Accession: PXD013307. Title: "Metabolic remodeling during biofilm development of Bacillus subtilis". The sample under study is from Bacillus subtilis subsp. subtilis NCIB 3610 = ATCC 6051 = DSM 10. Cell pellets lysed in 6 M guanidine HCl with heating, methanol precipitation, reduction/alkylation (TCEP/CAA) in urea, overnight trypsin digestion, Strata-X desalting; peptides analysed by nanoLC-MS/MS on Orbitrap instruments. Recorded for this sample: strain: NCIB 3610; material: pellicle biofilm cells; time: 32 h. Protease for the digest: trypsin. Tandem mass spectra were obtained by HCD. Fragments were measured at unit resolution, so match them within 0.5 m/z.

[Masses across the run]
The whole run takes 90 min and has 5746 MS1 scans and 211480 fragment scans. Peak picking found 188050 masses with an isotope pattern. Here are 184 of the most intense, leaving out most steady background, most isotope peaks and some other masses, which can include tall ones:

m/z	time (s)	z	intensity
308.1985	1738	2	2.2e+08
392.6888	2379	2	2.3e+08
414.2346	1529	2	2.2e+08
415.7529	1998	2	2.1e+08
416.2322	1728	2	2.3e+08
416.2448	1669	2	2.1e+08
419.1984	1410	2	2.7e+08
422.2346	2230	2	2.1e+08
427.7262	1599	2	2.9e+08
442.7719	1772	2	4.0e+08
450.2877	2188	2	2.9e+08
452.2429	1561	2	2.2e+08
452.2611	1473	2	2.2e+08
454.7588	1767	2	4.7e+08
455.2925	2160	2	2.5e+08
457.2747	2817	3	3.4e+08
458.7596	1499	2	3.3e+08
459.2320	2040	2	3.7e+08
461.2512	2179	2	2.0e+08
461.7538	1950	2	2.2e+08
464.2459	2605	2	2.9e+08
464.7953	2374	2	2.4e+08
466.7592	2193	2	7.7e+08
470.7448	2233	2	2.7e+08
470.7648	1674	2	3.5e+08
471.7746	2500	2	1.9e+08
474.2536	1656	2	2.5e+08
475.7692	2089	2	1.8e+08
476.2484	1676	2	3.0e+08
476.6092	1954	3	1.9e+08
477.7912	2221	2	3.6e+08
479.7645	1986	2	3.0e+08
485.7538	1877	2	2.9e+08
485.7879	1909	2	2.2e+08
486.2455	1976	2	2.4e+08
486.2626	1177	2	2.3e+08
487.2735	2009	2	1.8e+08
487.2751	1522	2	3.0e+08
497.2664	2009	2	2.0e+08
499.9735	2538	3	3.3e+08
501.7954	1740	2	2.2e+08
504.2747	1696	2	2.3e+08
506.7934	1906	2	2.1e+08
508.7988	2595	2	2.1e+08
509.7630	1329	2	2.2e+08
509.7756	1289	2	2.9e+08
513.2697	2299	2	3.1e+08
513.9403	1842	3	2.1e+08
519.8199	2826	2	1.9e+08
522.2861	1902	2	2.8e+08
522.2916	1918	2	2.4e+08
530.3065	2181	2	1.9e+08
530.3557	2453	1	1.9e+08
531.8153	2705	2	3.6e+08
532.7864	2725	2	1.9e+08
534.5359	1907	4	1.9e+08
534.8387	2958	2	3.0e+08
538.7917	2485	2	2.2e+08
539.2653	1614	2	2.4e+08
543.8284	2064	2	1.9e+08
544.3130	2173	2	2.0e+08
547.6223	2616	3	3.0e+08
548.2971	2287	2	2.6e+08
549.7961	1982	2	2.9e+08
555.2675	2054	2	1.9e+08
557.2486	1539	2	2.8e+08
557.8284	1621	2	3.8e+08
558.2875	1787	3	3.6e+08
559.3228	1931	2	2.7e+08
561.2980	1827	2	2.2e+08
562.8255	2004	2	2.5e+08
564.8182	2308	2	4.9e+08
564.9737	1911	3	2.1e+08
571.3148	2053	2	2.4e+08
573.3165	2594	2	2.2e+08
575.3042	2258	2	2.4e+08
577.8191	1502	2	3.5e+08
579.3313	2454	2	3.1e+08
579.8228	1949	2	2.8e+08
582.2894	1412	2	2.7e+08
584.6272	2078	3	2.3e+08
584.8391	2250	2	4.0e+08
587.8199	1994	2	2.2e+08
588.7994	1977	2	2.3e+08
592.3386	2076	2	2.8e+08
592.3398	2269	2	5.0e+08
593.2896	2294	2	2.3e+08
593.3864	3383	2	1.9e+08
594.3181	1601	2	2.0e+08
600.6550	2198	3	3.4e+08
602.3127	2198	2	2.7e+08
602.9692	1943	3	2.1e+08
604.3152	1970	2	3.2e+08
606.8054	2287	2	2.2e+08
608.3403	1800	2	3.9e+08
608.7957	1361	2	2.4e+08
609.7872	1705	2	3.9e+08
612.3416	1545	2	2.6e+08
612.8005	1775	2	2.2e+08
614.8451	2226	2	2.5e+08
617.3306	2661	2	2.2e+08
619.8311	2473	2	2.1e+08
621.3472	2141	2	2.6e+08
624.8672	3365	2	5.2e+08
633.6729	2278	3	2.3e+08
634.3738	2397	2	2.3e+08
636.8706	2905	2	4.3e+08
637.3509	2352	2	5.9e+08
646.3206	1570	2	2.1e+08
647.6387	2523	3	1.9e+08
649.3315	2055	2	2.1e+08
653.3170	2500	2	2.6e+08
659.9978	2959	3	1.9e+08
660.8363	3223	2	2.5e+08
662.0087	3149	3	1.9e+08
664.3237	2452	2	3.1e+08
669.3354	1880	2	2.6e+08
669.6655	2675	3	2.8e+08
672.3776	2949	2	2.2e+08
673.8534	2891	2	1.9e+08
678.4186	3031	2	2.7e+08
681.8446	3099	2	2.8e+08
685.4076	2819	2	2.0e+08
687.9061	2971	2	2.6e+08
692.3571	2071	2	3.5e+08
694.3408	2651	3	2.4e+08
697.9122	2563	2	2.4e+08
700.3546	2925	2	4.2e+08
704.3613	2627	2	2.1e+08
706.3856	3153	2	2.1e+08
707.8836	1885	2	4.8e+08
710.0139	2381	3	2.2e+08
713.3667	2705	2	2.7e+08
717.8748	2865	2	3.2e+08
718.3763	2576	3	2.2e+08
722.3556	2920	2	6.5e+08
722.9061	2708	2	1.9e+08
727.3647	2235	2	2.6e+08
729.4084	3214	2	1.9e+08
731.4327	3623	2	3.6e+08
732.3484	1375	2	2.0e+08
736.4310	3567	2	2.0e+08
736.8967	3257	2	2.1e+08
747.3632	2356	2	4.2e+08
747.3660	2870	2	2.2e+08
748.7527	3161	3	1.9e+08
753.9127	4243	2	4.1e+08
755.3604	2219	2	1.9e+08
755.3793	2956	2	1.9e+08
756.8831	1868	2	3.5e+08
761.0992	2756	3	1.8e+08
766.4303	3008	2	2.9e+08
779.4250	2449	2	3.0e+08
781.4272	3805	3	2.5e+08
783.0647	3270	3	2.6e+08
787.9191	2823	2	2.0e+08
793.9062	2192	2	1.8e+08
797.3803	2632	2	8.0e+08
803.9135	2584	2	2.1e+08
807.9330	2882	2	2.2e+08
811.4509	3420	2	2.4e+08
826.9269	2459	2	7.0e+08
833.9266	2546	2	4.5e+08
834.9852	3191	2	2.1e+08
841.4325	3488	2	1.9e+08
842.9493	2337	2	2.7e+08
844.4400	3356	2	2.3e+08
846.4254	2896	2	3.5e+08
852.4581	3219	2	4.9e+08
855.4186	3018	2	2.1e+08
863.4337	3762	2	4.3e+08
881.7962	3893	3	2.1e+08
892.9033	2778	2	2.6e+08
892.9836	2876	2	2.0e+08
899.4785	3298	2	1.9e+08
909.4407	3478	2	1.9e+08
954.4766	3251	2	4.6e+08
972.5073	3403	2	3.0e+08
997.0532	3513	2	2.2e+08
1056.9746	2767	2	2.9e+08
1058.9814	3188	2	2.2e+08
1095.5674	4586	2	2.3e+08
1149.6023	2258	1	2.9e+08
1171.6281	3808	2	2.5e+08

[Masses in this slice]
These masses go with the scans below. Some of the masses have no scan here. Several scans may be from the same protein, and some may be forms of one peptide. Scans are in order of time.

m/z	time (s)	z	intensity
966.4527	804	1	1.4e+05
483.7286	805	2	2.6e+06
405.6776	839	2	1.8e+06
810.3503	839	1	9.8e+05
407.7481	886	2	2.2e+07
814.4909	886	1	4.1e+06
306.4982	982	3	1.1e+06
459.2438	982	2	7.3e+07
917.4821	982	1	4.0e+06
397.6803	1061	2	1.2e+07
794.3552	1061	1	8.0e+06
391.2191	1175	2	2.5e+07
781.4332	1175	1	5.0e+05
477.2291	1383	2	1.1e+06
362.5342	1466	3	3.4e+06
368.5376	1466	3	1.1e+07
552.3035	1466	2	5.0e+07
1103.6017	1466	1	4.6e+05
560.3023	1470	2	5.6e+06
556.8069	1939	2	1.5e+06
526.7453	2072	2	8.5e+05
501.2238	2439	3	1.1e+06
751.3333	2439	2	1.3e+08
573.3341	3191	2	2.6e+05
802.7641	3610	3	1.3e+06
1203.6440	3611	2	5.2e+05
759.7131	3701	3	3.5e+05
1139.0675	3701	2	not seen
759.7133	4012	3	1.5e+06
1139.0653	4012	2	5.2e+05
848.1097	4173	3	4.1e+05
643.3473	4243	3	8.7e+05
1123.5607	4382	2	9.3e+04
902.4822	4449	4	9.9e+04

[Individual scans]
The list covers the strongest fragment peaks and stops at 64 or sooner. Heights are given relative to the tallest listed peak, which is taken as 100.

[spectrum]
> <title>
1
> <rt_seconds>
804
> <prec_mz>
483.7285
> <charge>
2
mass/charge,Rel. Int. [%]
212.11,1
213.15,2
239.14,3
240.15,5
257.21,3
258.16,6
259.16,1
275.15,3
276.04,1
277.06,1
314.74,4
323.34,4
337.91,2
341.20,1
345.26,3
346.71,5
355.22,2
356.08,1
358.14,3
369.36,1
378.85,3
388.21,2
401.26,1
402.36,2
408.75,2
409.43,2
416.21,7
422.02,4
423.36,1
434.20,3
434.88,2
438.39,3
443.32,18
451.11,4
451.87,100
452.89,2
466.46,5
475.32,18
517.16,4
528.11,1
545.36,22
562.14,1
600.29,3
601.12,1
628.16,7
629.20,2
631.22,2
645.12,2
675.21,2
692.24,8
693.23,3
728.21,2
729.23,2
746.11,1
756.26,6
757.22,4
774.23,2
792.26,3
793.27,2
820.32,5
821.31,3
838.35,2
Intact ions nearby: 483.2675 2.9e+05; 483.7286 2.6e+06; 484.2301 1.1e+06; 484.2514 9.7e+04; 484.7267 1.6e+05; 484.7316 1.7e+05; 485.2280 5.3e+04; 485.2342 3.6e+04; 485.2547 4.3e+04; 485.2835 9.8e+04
Top hit: RGMAEM(ox)QK, almost certain
Fragment matches: 545.36 is b5, 692.24 is b6, 416.21 is b4, 258.16 is y2-NH3, 820.32 is b7, 257.21 is y2-H2O, 693.23 is b6 M+1, 821.31 is b7 M+1, 275.15 is y2, 345.26 is b3, 388.21 is a4

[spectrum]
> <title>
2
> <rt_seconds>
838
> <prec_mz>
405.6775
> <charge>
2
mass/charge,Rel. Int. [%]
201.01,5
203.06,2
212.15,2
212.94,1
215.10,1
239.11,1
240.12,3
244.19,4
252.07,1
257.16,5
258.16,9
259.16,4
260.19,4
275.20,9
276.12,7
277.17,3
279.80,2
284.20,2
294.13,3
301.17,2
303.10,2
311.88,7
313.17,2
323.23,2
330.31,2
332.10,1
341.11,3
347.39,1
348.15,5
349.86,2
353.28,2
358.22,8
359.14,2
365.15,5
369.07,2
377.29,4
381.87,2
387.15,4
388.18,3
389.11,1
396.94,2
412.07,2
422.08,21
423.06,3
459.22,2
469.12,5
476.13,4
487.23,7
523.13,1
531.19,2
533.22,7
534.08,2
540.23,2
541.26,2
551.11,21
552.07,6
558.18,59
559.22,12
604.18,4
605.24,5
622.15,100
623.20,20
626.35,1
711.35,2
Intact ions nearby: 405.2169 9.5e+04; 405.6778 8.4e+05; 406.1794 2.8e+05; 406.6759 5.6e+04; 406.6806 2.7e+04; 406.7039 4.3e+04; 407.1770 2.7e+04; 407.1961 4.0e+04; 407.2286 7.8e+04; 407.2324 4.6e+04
Top hit: GMAEM(ox)QK, almost certain
Fragment matches: 622.15 is y5, 551.11 is y4, 422.08 is y3, 623.20 is y5 M+1, 275.20 is y2, 258.16 is y2-NH3, 533.22 is y4-H2O, 552.07 is y4 M+1, 605.24 is y5-NH3, 604.18 is y5-H2O, 423.06 is y3 M+1

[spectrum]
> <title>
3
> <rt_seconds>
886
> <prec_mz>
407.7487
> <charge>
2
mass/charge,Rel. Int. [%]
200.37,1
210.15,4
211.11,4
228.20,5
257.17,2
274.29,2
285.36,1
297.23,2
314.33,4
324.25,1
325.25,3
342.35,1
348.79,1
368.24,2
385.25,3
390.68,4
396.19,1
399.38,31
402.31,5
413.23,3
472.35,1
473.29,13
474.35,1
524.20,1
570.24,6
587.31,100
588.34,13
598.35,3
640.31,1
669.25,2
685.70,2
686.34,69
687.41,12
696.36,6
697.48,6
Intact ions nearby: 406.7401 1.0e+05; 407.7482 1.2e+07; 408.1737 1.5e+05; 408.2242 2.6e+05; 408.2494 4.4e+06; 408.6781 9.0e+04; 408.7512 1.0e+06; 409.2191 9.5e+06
Top hit: KVNAQVR, almost certain
Fragment matches: 587.31 is y5, 686.34 is y6, 473.29 is y4, 588.34 is y5 M+1, 687.41 is y6 M+1, 570.24 is y5-NH3, 228.20 is b2, 402.31 is y3, 211.11 is b2-NH3, 314.33 is a3, 210.15 is b2-H2O, 413.23 is b4, 325.25 is b3-NH3, 274.29 is y2, 257.17 is y2-NH3, 474.35 is y4 M+1, 324.25 is b3-H2O

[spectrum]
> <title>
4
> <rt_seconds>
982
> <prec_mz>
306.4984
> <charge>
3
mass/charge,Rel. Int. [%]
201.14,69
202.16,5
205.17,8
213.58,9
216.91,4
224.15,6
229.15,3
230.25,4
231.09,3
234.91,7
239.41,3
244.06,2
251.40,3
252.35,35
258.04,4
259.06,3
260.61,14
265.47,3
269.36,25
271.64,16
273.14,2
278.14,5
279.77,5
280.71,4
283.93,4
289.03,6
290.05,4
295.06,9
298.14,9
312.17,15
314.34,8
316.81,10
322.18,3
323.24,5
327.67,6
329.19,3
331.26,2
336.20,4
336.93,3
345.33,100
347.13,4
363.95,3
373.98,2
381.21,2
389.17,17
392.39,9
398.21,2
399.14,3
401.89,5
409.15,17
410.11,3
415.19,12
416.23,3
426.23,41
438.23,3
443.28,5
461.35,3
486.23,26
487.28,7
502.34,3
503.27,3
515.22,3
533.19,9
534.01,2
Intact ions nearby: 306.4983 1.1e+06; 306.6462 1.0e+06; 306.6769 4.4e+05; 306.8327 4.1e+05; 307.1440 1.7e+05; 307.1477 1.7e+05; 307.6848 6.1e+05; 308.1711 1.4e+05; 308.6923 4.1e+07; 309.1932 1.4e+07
Top hit: DLGEATRR, almost certain
Fragment matches: 345.33 is y6 2+, 201.14 is a2, 252.35 is y4 2+, 486.23 is b5, 415.19 is b4, 316.81 is y5 2+, 487.28 is b5 M+1, 229.15 is b2, 503.27 is y4, 416.23 is b4 M+1, 331.26 is y2

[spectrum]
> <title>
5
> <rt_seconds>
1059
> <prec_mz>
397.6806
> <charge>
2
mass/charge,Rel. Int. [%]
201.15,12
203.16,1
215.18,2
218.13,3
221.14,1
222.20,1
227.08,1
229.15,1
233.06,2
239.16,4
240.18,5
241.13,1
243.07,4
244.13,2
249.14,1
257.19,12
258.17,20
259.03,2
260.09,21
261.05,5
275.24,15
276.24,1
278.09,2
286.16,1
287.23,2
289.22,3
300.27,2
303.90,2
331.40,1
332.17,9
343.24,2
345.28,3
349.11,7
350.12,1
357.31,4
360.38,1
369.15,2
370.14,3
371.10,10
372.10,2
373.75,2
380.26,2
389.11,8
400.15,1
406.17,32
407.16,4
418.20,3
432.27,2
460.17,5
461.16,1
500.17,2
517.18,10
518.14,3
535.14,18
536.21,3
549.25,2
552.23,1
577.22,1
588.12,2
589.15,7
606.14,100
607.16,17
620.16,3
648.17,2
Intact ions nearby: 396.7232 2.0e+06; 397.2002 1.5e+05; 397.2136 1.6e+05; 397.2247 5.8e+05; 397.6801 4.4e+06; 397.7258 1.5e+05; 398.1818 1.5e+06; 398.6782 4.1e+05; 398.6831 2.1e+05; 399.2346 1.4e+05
Against scan 2, this peptide measures about 15.99 Da lighter. Recurring here: that scan's y2. Moved by the same mass: that scan's y3 to 406.17, y4 to 535.14, y5 to 606.14.
Top hit: GMAEMQK, almost certain
Fragment matches: 606.14 is y5, 406.17 is y3, 260.09 is b3, 258.17 is y2-NH3, 535.14 is y4, 607.16 is y5 M+1, 275.24 is y2, 257.19 is y2-H2O, 517.18 is y4-H2O, 371.10 is b4-H2O, 407.16 is y3 M+1, 536.21 is y4 M+1, 648.17 is b6, 369.15 is y6 2+, 372.10 is b4-H2O M+1

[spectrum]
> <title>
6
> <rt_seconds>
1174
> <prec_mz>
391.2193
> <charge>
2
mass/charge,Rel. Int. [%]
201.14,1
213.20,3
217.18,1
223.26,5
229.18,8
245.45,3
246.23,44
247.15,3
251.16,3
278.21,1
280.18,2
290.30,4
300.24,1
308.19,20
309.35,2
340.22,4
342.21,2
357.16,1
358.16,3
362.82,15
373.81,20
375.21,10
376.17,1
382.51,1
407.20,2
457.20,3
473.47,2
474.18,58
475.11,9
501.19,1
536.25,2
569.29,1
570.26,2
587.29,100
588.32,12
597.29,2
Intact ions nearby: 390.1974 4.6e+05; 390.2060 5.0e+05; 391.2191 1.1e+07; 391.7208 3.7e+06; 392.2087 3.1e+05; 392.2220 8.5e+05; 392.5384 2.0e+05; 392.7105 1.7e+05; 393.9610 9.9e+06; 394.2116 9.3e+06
Top hit: GHIVEAR, almost certain
Fragment matches: 587.29 is y5, 474.18 is y4, 246.23 is y2, 308.19 is b3, 362.82 is y6 2+, 588.32 is y5 M+1, 375.21 is y3, 475.11 is y4 M+1, 358.16 is y3-NH3, 457.20 is y4-NH3, 570.26 is y5-NH3, 407.20 is b4, 376.17 is y3 M+1

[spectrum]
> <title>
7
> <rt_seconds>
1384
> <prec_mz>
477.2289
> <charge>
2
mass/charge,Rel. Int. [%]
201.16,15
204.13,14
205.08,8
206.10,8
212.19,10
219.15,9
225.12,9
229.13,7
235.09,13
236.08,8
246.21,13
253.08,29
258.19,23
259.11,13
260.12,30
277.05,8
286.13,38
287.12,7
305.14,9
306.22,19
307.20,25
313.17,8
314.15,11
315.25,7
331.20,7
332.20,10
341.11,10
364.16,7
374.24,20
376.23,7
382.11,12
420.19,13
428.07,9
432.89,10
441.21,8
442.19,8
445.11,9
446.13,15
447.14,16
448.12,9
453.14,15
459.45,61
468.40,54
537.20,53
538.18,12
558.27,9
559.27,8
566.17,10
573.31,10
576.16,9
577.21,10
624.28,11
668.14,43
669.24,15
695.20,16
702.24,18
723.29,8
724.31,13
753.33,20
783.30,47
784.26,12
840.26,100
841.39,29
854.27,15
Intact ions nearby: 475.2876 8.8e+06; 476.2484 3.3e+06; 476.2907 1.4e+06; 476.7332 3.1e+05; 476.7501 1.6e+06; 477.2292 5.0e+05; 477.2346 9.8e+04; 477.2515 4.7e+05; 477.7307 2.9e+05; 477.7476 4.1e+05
Top hit: LGDMYQAR, almost certain
Fragment matches: 840.26 is y7, 468.40 is precursor-H2O 2+, 537.20 is y4, 783.30 is y6, 668.14 is y5, 286.13 is b3, 841.39 is y7 M+1, 258.19 is a3, 374.24 is y3, 669.24 is y5 M+1, 246.21 is y2, 784.26 is y6 M+1, 538.18 is y4 M+1, 229.13 is y2-NH3

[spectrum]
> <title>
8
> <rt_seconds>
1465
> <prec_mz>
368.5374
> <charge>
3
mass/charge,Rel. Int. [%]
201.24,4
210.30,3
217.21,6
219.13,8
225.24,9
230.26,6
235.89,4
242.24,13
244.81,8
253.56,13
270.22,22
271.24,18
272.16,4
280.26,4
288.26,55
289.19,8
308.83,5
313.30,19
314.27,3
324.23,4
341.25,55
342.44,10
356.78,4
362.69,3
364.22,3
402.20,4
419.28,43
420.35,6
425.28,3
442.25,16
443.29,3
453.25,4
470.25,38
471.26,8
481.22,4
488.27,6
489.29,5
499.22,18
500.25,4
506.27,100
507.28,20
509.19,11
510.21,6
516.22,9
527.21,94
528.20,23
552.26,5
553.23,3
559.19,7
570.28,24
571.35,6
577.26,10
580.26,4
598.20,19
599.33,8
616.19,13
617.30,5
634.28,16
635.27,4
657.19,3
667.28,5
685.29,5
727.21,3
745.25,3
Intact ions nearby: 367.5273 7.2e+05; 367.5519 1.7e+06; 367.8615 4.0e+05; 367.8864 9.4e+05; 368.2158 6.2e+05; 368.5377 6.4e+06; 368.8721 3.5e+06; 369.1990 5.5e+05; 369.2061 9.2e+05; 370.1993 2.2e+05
Top hit: RIAEGASMLR, almost certain
Fragment matches: 506.27 is y4, 527.21 is b5, 288.26 is y2, 341.25 is b3, 419.28 is y3, 470.25 is b4, 528.20 is b5 M+1, 270.22 is b2, 507.28 is y4 M+1, 598.20 is b6, 313.30 is a3, 634.28 is y6, 442.25 is a4, 242.24 is a2, 577.26 is y5, 599.33 is b6 M+1, 471.26 is b4 M+1, 488.27 is y4-H2O, 420.35 is y3 M+1, 685.29 is b7, 635.27 is y6 M+1, 402.20 is y3-NH3, 453.25 is b4-NH3, 324.23 is b3-NH3

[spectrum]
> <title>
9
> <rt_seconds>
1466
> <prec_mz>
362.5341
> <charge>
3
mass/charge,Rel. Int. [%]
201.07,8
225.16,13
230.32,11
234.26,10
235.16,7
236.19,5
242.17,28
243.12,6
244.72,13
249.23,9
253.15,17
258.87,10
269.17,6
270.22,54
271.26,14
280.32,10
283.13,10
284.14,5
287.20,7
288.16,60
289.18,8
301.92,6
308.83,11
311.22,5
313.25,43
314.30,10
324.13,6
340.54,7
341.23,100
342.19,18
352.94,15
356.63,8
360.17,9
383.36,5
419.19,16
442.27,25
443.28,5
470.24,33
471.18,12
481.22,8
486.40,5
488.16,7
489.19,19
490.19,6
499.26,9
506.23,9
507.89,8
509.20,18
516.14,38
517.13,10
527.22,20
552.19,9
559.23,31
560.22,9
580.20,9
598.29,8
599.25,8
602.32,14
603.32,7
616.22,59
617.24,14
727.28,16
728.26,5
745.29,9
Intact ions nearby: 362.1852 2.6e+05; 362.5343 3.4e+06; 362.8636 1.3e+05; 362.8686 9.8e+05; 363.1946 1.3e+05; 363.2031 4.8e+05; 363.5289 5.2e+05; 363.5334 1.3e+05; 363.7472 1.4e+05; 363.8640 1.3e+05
Relative to scan 8, this peptide measures about 18.01 Da lighter. The peaks in common include scan 8's b2, b3, b4, b5, b6, y2 and y3. Moved by the same mass: that scan's y4 to 488.16, y5 to 559.23, y6 to 616.22.
Top hit: RIAEGAS(-h2o)MLR, highly likely
Fragment matches: 341.23 is b3, 288.16 is y2, 616.22 is y6, 270.22 is b2, 313.25 is a3, 470.24 is b4, 559.23 is y5, 242.17 is a2, 442.27 is a4, 527.22 is b5, 509.20 is b5-H2O, 253.15 is b2-NH3, 419.19 is y3, 617.24 is y6 M+1, 244.72 is y4 2+, 308.83 is y6 2+, 280.32 is y5 2+, 745.29 is y7, 560.22 is y5 M+1, 356.63 is precursor-H2O 3+, 598.29 is b6, 488.16 is y4, 324.13 is b3-NH3

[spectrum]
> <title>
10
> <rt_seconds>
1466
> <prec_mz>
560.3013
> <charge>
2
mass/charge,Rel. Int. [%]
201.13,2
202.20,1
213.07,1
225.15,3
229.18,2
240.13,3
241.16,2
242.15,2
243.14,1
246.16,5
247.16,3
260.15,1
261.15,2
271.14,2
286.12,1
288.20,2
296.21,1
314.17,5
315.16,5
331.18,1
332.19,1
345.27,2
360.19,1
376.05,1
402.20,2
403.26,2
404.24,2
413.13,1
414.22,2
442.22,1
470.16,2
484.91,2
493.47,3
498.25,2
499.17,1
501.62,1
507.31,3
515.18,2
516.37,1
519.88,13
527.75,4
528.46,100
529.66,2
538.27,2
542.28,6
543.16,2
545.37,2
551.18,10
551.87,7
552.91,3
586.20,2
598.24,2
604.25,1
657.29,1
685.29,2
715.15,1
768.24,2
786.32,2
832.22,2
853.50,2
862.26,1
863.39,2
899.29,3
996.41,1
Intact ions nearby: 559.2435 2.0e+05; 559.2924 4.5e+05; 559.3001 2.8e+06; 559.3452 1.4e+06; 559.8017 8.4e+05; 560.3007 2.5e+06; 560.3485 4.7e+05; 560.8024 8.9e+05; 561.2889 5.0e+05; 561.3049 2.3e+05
Top hit: RIAEGASM(ox)LR, highly likely
Fragment matches: 551.18 is precursor-H2O 2+, 470.16 is b4, 288.20 is y2

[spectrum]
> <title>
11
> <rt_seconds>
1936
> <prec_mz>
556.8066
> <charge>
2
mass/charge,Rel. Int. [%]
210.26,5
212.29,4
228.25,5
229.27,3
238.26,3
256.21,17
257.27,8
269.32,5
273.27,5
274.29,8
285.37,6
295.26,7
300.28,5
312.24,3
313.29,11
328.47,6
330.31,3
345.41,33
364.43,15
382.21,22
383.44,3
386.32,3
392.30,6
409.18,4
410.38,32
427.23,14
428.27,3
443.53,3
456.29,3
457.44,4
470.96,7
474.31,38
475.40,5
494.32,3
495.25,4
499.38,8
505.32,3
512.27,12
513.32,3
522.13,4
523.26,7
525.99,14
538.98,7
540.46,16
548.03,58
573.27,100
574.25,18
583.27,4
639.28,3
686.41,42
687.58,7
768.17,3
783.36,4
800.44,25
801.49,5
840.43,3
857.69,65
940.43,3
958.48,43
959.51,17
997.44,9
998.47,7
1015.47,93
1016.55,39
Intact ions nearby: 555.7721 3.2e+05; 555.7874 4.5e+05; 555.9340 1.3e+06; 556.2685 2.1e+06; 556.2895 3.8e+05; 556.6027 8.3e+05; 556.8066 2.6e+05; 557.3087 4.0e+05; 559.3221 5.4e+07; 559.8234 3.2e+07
Top hit: PGTGNIVEAVR, almost certain
Fragment matches: 573.27 is y5, 1015.47 is y10, 857.69 is y8, 548.03 is precursor-H2O 2+, 958.48 is y9, 686.41 is y6, 1016.55 is y10 M+1, 474.31 is y4, 345.41 is y3, 800.44 is y7, 574.25 is y5 M+1, 256.21 is b3, 959.51 is y9 M+1, 540.46 is b6, 427.23 is b5, 512.27 is a6, 313.29 is b4, 997.44 is y10-H2O, 274.29 is y2, 295.26 is b4-H2O, 998.47 is y10-H2O M+1, 523.26 is b6-NH3, 687.58 is y6 M+1, 228.25 is a3, 801.49 is y7 M+1, 475.40 is y4 M+1, 409.18 is b5-H2O, 238.26 is b3-H2O, 428.27 is b5 M+1, 456.29 is y4-H2O, 639.28 is b7, 840.43 is y8-NH3

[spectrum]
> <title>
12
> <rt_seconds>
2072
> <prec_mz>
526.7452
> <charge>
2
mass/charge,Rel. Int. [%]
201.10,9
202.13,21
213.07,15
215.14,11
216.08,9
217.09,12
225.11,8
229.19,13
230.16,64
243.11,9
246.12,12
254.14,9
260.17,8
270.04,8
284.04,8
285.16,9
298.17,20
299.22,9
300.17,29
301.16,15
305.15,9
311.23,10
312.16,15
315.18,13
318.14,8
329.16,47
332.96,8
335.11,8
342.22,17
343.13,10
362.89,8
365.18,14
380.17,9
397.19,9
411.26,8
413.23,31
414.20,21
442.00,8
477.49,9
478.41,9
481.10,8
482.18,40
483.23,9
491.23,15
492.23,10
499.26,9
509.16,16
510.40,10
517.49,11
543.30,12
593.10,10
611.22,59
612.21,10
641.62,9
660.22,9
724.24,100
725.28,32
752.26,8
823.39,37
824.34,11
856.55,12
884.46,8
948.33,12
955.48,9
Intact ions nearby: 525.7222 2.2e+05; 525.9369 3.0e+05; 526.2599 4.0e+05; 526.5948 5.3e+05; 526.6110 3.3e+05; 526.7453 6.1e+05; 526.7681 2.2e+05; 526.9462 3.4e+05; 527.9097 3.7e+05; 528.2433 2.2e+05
Top hit: NDVLEFC(cam)R, almost certain
Fragment matches: 724.24 is y5, 230.16 is b2, 611.22 is y4, 329.16 is b3, 482.18 is y3, 823.39 is y6, 725.28 is y5 M+1, 202.13 is a2, 213.07 is b2-NH3, 312.16 is b3-NH3, 824.34 is y6 M+1, 612.21 is y4 M+1, 483.23 is y3 M+1, 335.11 is y2, 318.14 is y2-NH3, 362.89 is y5 2+

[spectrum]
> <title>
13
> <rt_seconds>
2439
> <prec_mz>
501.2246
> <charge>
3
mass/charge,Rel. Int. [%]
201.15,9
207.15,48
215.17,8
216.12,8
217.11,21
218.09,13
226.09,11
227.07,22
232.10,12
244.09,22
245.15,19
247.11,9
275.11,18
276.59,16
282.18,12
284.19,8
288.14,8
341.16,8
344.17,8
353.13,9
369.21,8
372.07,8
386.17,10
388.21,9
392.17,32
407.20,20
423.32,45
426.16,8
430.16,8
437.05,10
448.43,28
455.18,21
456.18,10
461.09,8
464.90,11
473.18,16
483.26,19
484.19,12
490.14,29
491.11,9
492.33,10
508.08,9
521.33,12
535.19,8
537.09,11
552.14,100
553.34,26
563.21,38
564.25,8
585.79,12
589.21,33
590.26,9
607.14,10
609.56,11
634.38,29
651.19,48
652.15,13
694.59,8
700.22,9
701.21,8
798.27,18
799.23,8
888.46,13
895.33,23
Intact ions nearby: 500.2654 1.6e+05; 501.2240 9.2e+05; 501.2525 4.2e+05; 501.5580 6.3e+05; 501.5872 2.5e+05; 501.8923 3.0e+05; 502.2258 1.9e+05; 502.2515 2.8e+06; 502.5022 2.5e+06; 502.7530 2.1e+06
Top hit: NEYTVPFVC(cam)GC(cam)R, almost certain
Fragment matches: 552.14 is y4, 651.19 is y5, 589.21 is b5-H2O, 392.17 is y3, 490.14 is b4-H2O, 448.43 is y7 2+, 553.34 is y4 M+1, 895.33 is y7, 244.09 is b2, 407.20 is b3, 798.27 is y6, 276.59 is y4 2+, 652.15 is y5 M+1, 607.14 is b5, 353.13 is b6 2+, 590.26 is b5-H2O M+1, 508.08 is b4, 799.23 is y6 M+1, 426.16 is b7 2+

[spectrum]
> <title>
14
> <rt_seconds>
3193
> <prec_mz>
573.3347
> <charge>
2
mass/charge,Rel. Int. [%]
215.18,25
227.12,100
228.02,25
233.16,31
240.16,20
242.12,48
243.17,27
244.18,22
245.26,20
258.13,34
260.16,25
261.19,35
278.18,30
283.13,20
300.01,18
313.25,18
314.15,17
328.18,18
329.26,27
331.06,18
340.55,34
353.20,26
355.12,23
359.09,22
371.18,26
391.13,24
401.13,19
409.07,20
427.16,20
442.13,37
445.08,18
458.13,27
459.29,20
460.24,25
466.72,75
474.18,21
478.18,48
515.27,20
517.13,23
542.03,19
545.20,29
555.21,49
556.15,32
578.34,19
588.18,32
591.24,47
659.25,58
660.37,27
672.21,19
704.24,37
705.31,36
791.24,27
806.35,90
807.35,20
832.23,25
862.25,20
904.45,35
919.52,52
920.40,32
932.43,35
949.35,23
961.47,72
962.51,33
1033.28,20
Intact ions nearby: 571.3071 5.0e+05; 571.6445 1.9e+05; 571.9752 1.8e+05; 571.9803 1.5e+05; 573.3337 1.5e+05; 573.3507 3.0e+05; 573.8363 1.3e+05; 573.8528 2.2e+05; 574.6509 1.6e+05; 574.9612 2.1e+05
Top hit: AIEQLLSIMK, almost certain
Fragment matches: 961.47 is y8, 555.21 is b5, 478.18 is y4, 591.24 is y5, 442.13 is b4, 704.24 is y6, 962.51 is y8 M+1, 278.18 is y2, 391.13 is y3

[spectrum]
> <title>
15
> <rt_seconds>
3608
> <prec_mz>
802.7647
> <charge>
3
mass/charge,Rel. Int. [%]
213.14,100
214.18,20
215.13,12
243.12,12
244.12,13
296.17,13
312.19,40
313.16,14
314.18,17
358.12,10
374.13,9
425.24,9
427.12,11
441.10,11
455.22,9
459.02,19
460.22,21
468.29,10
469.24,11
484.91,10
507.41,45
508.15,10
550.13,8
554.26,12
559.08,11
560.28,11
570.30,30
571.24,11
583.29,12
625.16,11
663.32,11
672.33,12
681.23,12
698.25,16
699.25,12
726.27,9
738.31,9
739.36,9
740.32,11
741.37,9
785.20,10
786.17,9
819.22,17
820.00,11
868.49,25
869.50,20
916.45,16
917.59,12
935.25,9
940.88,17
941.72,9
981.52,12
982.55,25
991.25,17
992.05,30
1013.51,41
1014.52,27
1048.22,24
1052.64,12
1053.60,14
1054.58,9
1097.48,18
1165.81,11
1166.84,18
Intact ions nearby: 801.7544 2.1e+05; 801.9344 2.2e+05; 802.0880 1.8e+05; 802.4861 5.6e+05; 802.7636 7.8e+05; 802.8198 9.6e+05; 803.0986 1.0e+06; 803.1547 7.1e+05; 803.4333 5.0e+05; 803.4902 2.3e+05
Top hit: VLTYGFINQQNDPPFIVAIEK, highly likely
Fragment matches: 213.14 is b2, 507.41 is y9 2+, 1013.51 is y9, 1014.52 is y9 M+1, 460.22 is y4, 1097.48 is y19 2+, 314.18 is b3, 916.45 is y8, 296.17 is b3-H2O, 672.33 is y6, 681.23 is b6, 583.29 is b10 2+, 663.32 is b6-H2O

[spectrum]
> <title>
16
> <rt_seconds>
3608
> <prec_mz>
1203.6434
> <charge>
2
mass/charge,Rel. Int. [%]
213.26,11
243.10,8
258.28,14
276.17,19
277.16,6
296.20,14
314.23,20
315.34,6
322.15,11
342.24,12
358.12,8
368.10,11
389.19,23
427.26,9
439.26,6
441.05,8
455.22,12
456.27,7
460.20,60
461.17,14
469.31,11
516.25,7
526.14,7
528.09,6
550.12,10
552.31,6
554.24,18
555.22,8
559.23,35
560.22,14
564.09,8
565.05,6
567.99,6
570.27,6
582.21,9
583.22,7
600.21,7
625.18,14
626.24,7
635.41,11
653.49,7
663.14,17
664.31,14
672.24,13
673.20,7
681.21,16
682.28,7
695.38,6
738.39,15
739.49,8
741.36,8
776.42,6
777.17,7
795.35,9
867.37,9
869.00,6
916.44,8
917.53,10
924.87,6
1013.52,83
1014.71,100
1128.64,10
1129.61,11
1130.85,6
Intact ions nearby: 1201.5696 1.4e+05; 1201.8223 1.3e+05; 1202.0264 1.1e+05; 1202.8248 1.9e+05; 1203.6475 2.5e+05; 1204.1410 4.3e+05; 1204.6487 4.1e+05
Same neutral mass as scan 15, in a different charge state and at about the same time. The peaks in common include scan 15's b2, b3, b6, y4, y6, y8 and y9.
Top hit: VLTYGFINQQNDPPFIVAIEK, almost certain
Fragment matches: 1013.52 is y9, 460.20 is y4, 559.23 is y5, 389.19 is y3, 314.23 is b3, 276.17 is y2, 663.14 is b6-H2O, 681.21 is b6, 461.17 is y4 M+1, 560.22 is y5 M+1, 296.20 is b3-H2O, 672.24 is y6, 213.26 is b2, 1128.64 is y10, 916.44 is y8, 682.28 is b6 M+1, 673.20 is y6 M+1, 653.49 is a6, 516.25 is b5-H2O, 776.42 is b7-H2O

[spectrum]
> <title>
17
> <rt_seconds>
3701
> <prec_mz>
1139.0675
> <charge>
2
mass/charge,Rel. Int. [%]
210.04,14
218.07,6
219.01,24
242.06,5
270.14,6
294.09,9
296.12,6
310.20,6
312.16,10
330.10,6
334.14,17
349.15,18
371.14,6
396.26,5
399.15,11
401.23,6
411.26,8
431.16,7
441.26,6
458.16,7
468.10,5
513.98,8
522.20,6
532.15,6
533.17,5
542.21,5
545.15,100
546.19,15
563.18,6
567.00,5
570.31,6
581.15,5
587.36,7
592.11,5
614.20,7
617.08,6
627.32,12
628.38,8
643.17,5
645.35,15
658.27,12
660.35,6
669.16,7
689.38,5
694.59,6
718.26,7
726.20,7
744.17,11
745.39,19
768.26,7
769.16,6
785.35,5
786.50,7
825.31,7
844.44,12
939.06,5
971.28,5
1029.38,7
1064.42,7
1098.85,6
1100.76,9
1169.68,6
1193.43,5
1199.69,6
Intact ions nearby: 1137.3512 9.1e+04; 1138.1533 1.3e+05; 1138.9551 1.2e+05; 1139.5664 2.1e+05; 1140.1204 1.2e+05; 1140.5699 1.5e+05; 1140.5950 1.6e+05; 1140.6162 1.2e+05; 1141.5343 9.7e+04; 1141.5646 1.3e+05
Top hit: M(ox)ADPTIVEEVM(ox)NAVSIPVMAK, almost certain
Fragment matches: 545.15 is y5, 219.01 is b2, 745.39 is y7, 349.15 is y3, 334.14 is b3, 546.19 is y5 M+1, 645.35 is b6, 844.44 is y8, 627.32 is b6-H2O, 658.27 is y6, 744.17 is b7, 726.20 is b7-H2O, 532.15 is b5, 218.07 is y2

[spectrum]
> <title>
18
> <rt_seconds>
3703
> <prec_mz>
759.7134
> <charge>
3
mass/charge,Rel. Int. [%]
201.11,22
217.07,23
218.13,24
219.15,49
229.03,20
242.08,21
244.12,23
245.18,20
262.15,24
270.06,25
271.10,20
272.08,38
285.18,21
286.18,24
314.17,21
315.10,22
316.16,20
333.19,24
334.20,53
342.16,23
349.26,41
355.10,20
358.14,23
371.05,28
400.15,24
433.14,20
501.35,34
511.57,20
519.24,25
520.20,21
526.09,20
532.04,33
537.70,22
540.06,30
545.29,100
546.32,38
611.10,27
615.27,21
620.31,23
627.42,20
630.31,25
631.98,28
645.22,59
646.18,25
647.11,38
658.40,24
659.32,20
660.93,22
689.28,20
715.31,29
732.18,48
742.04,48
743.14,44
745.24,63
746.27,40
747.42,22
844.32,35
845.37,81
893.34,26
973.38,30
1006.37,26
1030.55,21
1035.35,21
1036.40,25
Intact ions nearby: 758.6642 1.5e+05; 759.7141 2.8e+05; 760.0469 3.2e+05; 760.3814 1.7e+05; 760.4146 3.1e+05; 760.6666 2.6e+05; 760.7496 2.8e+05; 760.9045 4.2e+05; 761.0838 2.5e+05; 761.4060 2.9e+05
Same neutral mass as scan 17, in a different charge state and at about the same time. The peaks in common include scan 17's b5, b6, y2, y3, y5, y6, y7 and y8.
Top hit: M(ox)ADPTIVEEVM(ox)NAVSIPVMAK, almost certain
Fragment matches: 545.29 is y5, 745.24 is y7, 645.22 is b6, 334.20 is b3, 219.15 is b2, 349.26 is y3, 546.32 is y5 M+1, 844.32 is y8, 532.04 is b5, 646.18 is b6 M+1, 658.40 is y6, 218.13 is y2, 201.11 is y2-NH3 or b2-H2O

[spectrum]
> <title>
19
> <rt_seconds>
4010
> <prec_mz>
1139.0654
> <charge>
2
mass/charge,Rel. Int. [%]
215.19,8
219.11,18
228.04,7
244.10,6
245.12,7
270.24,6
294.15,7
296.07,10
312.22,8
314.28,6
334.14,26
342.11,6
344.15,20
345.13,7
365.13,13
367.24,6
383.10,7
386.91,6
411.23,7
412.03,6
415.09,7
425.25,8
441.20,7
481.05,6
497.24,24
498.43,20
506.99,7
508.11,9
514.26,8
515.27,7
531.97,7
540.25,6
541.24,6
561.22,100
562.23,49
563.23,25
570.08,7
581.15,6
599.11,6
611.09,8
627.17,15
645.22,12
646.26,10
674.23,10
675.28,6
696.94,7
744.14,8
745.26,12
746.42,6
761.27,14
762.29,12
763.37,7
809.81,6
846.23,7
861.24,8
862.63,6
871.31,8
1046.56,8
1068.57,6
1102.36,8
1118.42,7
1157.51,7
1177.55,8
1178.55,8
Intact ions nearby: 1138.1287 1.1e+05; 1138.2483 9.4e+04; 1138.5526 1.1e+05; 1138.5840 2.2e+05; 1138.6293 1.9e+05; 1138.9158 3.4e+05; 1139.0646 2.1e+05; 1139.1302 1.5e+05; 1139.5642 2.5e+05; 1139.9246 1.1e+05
The same neutral mass as scan 18, in a different charge state, but 5 min later. A modification may sit on another residue here, which would move the fragments between the two sites. Shared peaks include that scan's b2, b3, b5 and b6.
Top hit: M(ox)ADPTIVEEVMNAVSIPVM(ox)AK, highly likely
Fragment matches: 561.22 is y5, 562.23 is y5 M+1, 334.14 is b3, 219.11 is b2, 627.17 is b6-H2O, 761.27 is y7, 365.13 is y3, 645.22 is b6, 674.23 is y6, 744.14 is b7, 531.97 is b5

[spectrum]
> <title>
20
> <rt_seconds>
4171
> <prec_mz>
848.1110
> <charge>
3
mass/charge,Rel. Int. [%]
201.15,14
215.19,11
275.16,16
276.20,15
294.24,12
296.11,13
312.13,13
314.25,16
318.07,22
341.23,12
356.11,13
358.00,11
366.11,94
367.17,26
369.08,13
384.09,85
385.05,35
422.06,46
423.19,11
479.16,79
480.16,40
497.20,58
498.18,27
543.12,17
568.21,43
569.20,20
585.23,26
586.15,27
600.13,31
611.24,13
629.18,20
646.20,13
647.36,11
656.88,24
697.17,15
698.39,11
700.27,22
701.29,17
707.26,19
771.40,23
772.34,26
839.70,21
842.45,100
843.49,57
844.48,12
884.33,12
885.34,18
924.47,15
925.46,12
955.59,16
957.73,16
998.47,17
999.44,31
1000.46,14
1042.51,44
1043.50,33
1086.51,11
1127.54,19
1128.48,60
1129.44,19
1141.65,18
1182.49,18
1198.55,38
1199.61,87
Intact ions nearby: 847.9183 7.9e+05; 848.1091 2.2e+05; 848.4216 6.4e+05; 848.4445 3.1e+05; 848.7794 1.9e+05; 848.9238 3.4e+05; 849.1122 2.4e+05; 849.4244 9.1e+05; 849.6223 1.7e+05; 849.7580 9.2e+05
Top hit: MADPTIVEEVMNAVSIPVMAK(but)AR, less likely
Fragment matches: 842.45 is y7, 497.20 is y4-H2O, 422.06 is y7 2+, 1042.51 is y9, 1043.50 is y9 M+1, 656.88 is b12-H2O 2+, 318.07 is b3, 629.18 is b6, 1141.65 is y10, 955.59 is y8, 957.73 is y17 2+, 646.20 is y5, 611.24 is b6-H2O

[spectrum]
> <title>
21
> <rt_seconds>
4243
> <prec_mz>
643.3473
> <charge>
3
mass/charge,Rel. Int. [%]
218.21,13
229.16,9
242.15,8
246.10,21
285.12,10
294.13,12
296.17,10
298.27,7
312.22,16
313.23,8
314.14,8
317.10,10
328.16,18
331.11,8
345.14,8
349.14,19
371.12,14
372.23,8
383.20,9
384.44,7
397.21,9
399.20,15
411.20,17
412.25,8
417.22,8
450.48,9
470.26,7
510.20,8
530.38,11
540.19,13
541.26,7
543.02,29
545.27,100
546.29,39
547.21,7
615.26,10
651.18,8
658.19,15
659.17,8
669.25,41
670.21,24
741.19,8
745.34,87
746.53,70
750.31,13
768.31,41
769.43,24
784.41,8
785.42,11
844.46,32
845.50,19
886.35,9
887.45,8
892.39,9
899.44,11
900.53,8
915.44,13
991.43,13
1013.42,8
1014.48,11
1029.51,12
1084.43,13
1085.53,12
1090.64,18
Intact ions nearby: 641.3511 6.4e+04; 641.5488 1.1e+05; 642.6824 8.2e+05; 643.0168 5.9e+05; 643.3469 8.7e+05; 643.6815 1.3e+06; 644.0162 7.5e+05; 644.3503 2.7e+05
Relative to scan 18, the neutral mass is about 349.10 Da lighter. Shared peaks include that scan's y2, y3, y5, y6, y7 and y8.
Top hit: PTIVEEVMNAVSIPVMAK, almost certain
Fragment matches: 545.27 is y5, 745.34 is y7, 669.25 is b6, 768.31 is b7, 546.29 is y5 M+1, 844.46 is y8, 543.02 is b10 2+, 769.43 is b7 M+1, 670.21 is b6 M+1, 349.14 is y3, 845.50 is y8 M+1, 411.20 is b4, 312.22 is b3, 658.19 is y6, 750.31 is b7-H2O or y14-H2O 2+, 915.44 is y9, 218.21 is y2, 540.19 is b5, 1084.43 is b10, 1029.51 is y10, 294.13 is b3-H2O, 899.44 is b8, 383.20 is a4, 659.17 is y6 M+1, 331.11 is y3-H2O, 1013.42 is b9, 651.18 is b6-H2O, 900.53 is b8 M+1

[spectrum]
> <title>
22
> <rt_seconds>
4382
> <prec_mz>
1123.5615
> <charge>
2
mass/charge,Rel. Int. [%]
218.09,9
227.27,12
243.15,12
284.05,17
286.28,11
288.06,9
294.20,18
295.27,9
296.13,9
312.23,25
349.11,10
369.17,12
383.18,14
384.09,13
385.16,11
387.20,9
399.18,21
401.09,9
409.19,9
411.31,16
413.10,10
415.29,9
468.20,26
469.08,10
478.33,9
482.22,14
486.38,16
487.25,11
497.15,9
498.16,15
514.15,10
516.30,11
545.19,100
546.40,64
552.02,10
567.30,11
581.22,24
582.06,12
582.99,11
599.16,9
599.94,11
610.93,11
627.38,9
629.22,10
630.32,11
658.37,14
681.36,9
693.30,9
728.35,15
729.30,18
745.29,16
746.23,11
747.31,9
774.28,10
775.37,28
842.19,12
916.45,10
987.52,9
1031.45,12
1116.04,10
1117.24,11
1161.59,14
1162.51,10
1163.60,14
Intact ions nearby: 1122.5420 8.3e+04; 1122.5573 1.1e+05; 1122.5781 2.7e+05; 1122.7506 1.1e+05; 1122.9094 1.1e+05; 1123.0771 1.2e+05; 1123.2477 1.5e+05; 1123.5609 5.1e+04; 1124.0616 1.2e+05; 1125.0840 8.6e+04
Compared with scan 18, the neutral mass is about 31.01 Da lighter. Shared peaks include that scan's y2, y3, y5, y6 and y7.
Top hit: MADPTIVEEVMN(deam)AVSIPVMAK, more likely than not
Fragment matches: 545.19 is y5, 745.29 is y7, 498.16 is b5-H2O, 728.35 is b7, 658.37 is y6, 1161.59 is y11, 916.45 is y17 2+, 629.22 is b6, 349.11 is y3, 1162.51 is y11 M+1, 218.09 is y2, 387.20 is a4, 415.29 is b4

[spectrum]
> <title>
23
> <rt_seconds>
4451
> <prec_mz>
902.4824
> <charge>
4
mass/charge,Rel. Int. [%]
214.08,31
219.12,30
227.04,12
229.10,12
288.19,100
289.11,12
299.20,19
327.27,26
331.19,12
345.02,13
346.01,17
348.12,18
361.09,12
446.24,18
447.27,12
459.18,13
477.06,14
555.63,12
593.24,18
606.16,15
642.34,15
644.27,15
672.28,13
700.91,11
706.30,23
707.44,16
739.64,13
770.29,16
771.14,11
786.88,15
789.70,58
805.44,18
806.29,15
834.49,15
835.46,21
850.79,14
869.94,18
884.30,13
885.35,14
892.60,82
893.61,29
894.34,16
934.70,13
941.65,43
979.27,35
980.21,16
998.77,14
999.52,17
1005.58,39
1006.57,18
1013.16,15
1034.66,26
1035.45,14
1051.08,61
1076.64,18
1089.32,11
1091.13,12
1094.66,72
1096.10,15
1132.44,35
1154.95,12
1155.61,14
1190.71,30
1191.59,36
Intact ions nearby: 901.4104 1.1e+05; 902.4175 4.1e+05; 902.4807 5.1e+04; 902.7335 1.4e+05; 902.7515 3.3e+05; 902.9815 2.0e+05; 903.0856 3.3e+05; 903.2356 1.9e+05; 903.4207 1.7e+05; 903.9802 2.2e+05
Top hit: GGVIMDVINAEQAKIAEEAGAVAVMALERVPADIR, highly likely
Fragment matches: 288.19 is y2, 1094.66 is y31 3+, 941.65 is y27 3+, 979.27 is y28 3+, 214.08 is b3, 1190.71 is y23 2+, 327.27 is b4, 1034.66 is b21 2+ or y20 2+, 299.20 is a4, 869.94 is y17 2+, 834.49 is y16 2+, 1155.61 is y22 2+, 672.28 is b7, 934.70 is y18 2+, 1091.13 is y21 2+

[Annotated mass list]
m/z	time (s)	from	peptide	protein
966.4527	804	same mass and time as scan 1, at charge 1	RGMAEM(ox)QK	pdxS
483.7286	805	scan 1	RGMAEM(ox)QK	pdxS
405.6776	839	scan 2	GMAEM(ox)QK	pdxS
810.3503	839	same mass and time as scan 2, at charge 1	GMAEM(ox)QK	pdxS
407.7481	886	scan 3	KVNAQVR	pdxS
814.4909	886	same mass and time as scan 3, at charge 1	KVNAQVR	pdxS
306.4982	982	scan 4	DLGEATRR	pdxS
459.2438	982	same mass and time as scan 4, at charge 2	DLGEATRR	pdxS
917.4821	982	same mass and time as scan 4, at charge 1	DLGEATRR	pdxS
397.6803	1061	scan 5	GMAEMQK	pdxS
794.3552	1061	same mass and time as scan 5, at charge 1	GMAEMQK	pdxS
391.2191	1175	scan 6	GHIVEAR	pdxS
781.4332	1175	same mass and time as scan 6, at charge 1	GHIVEAR	pdxS
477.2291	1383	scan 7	LGDMYQAR	mnmM
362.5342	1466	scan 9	RIAEGAS(-h2o)MLR	pdxS
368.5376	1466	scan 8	RIAEGASMLR	pdxS
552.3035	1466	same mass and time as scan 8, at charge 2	RIAEGASMLR	pdxS
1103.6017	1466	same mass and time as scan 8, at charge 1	RIAEGASMLR	pdxS
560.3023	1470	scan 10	RIAEGASM(ox)LR	pdxS
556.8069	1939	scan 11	PGTGNIVEAVR	pdxS
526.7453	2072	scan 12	NDVLEFC(cam)R	mnmM
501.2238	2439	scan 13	NEYTVPFVC(cam)GC(cam)R	pdxS
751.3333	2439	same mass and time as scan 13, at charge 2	NEYTVPFVC(cam)GC(cam)R	pdxS
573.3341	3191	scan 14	AIEQLLSIMK	mnmM
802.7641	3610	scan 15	VLTYGFINQQNDPPFIVAIEK	mnmM
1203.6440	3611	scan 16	VLTYGFINQQNDPPFIVAIEK	mnmM
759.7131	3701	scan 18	M(ox)ADPTIVEEVM(ox)NAVSIPVMAK	pdxS
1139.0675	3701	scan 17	M(ox)ADPTIVEEVM(ox)NAVSIPVMAK	pdxS
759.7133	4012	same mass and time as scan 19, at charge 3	M(ox)ADPTIVEEVMNAVSIPVM(ox)AK	pdxS
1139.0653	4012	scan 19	M(ox)ADPTIVEEVMNAVSIPVM(ox)AK	pdxS
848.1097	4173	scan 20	MADPTIVEEVMNAVSIPVMAK(but)AR (only a guess)	pdxS, if the peptide is right
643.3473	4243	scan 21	PTIVEEVMNAVSIPVMAK	pdxS
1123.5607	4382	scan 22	MADPTIVEEVMN(deam)AVSIPVMAK (uncertain)	pdxS, if the peptide is right
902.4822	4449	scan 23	GGVIMDVINAEQAKIAEEAGAVAVMALERVPADIR	pdxS

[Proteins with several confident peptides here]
- Scans 1, 2, 3, 4, 5, 6, 8, 9, 10, 11, 13, 17, 18, 19, 21 and 23: 11 peptides of Pyridoxal 5'-phosphate synthase subunit PdxS (pdxS, P37527). These scans cover residues 11-53, 61-81, 85-91, 119-147, 152-162 and 166-172 of its 294 residues. Scans 20 and 22 may belong here too.
- Scans 7, 12, 14, 15 and 16: 4 peptides of tRNA (mnm(5)s(2)U34)-methyltransferase (mnmM, O34614). These scans cover residues 65-72, 122-131, 152-159 and 168-188 of its 194 residues.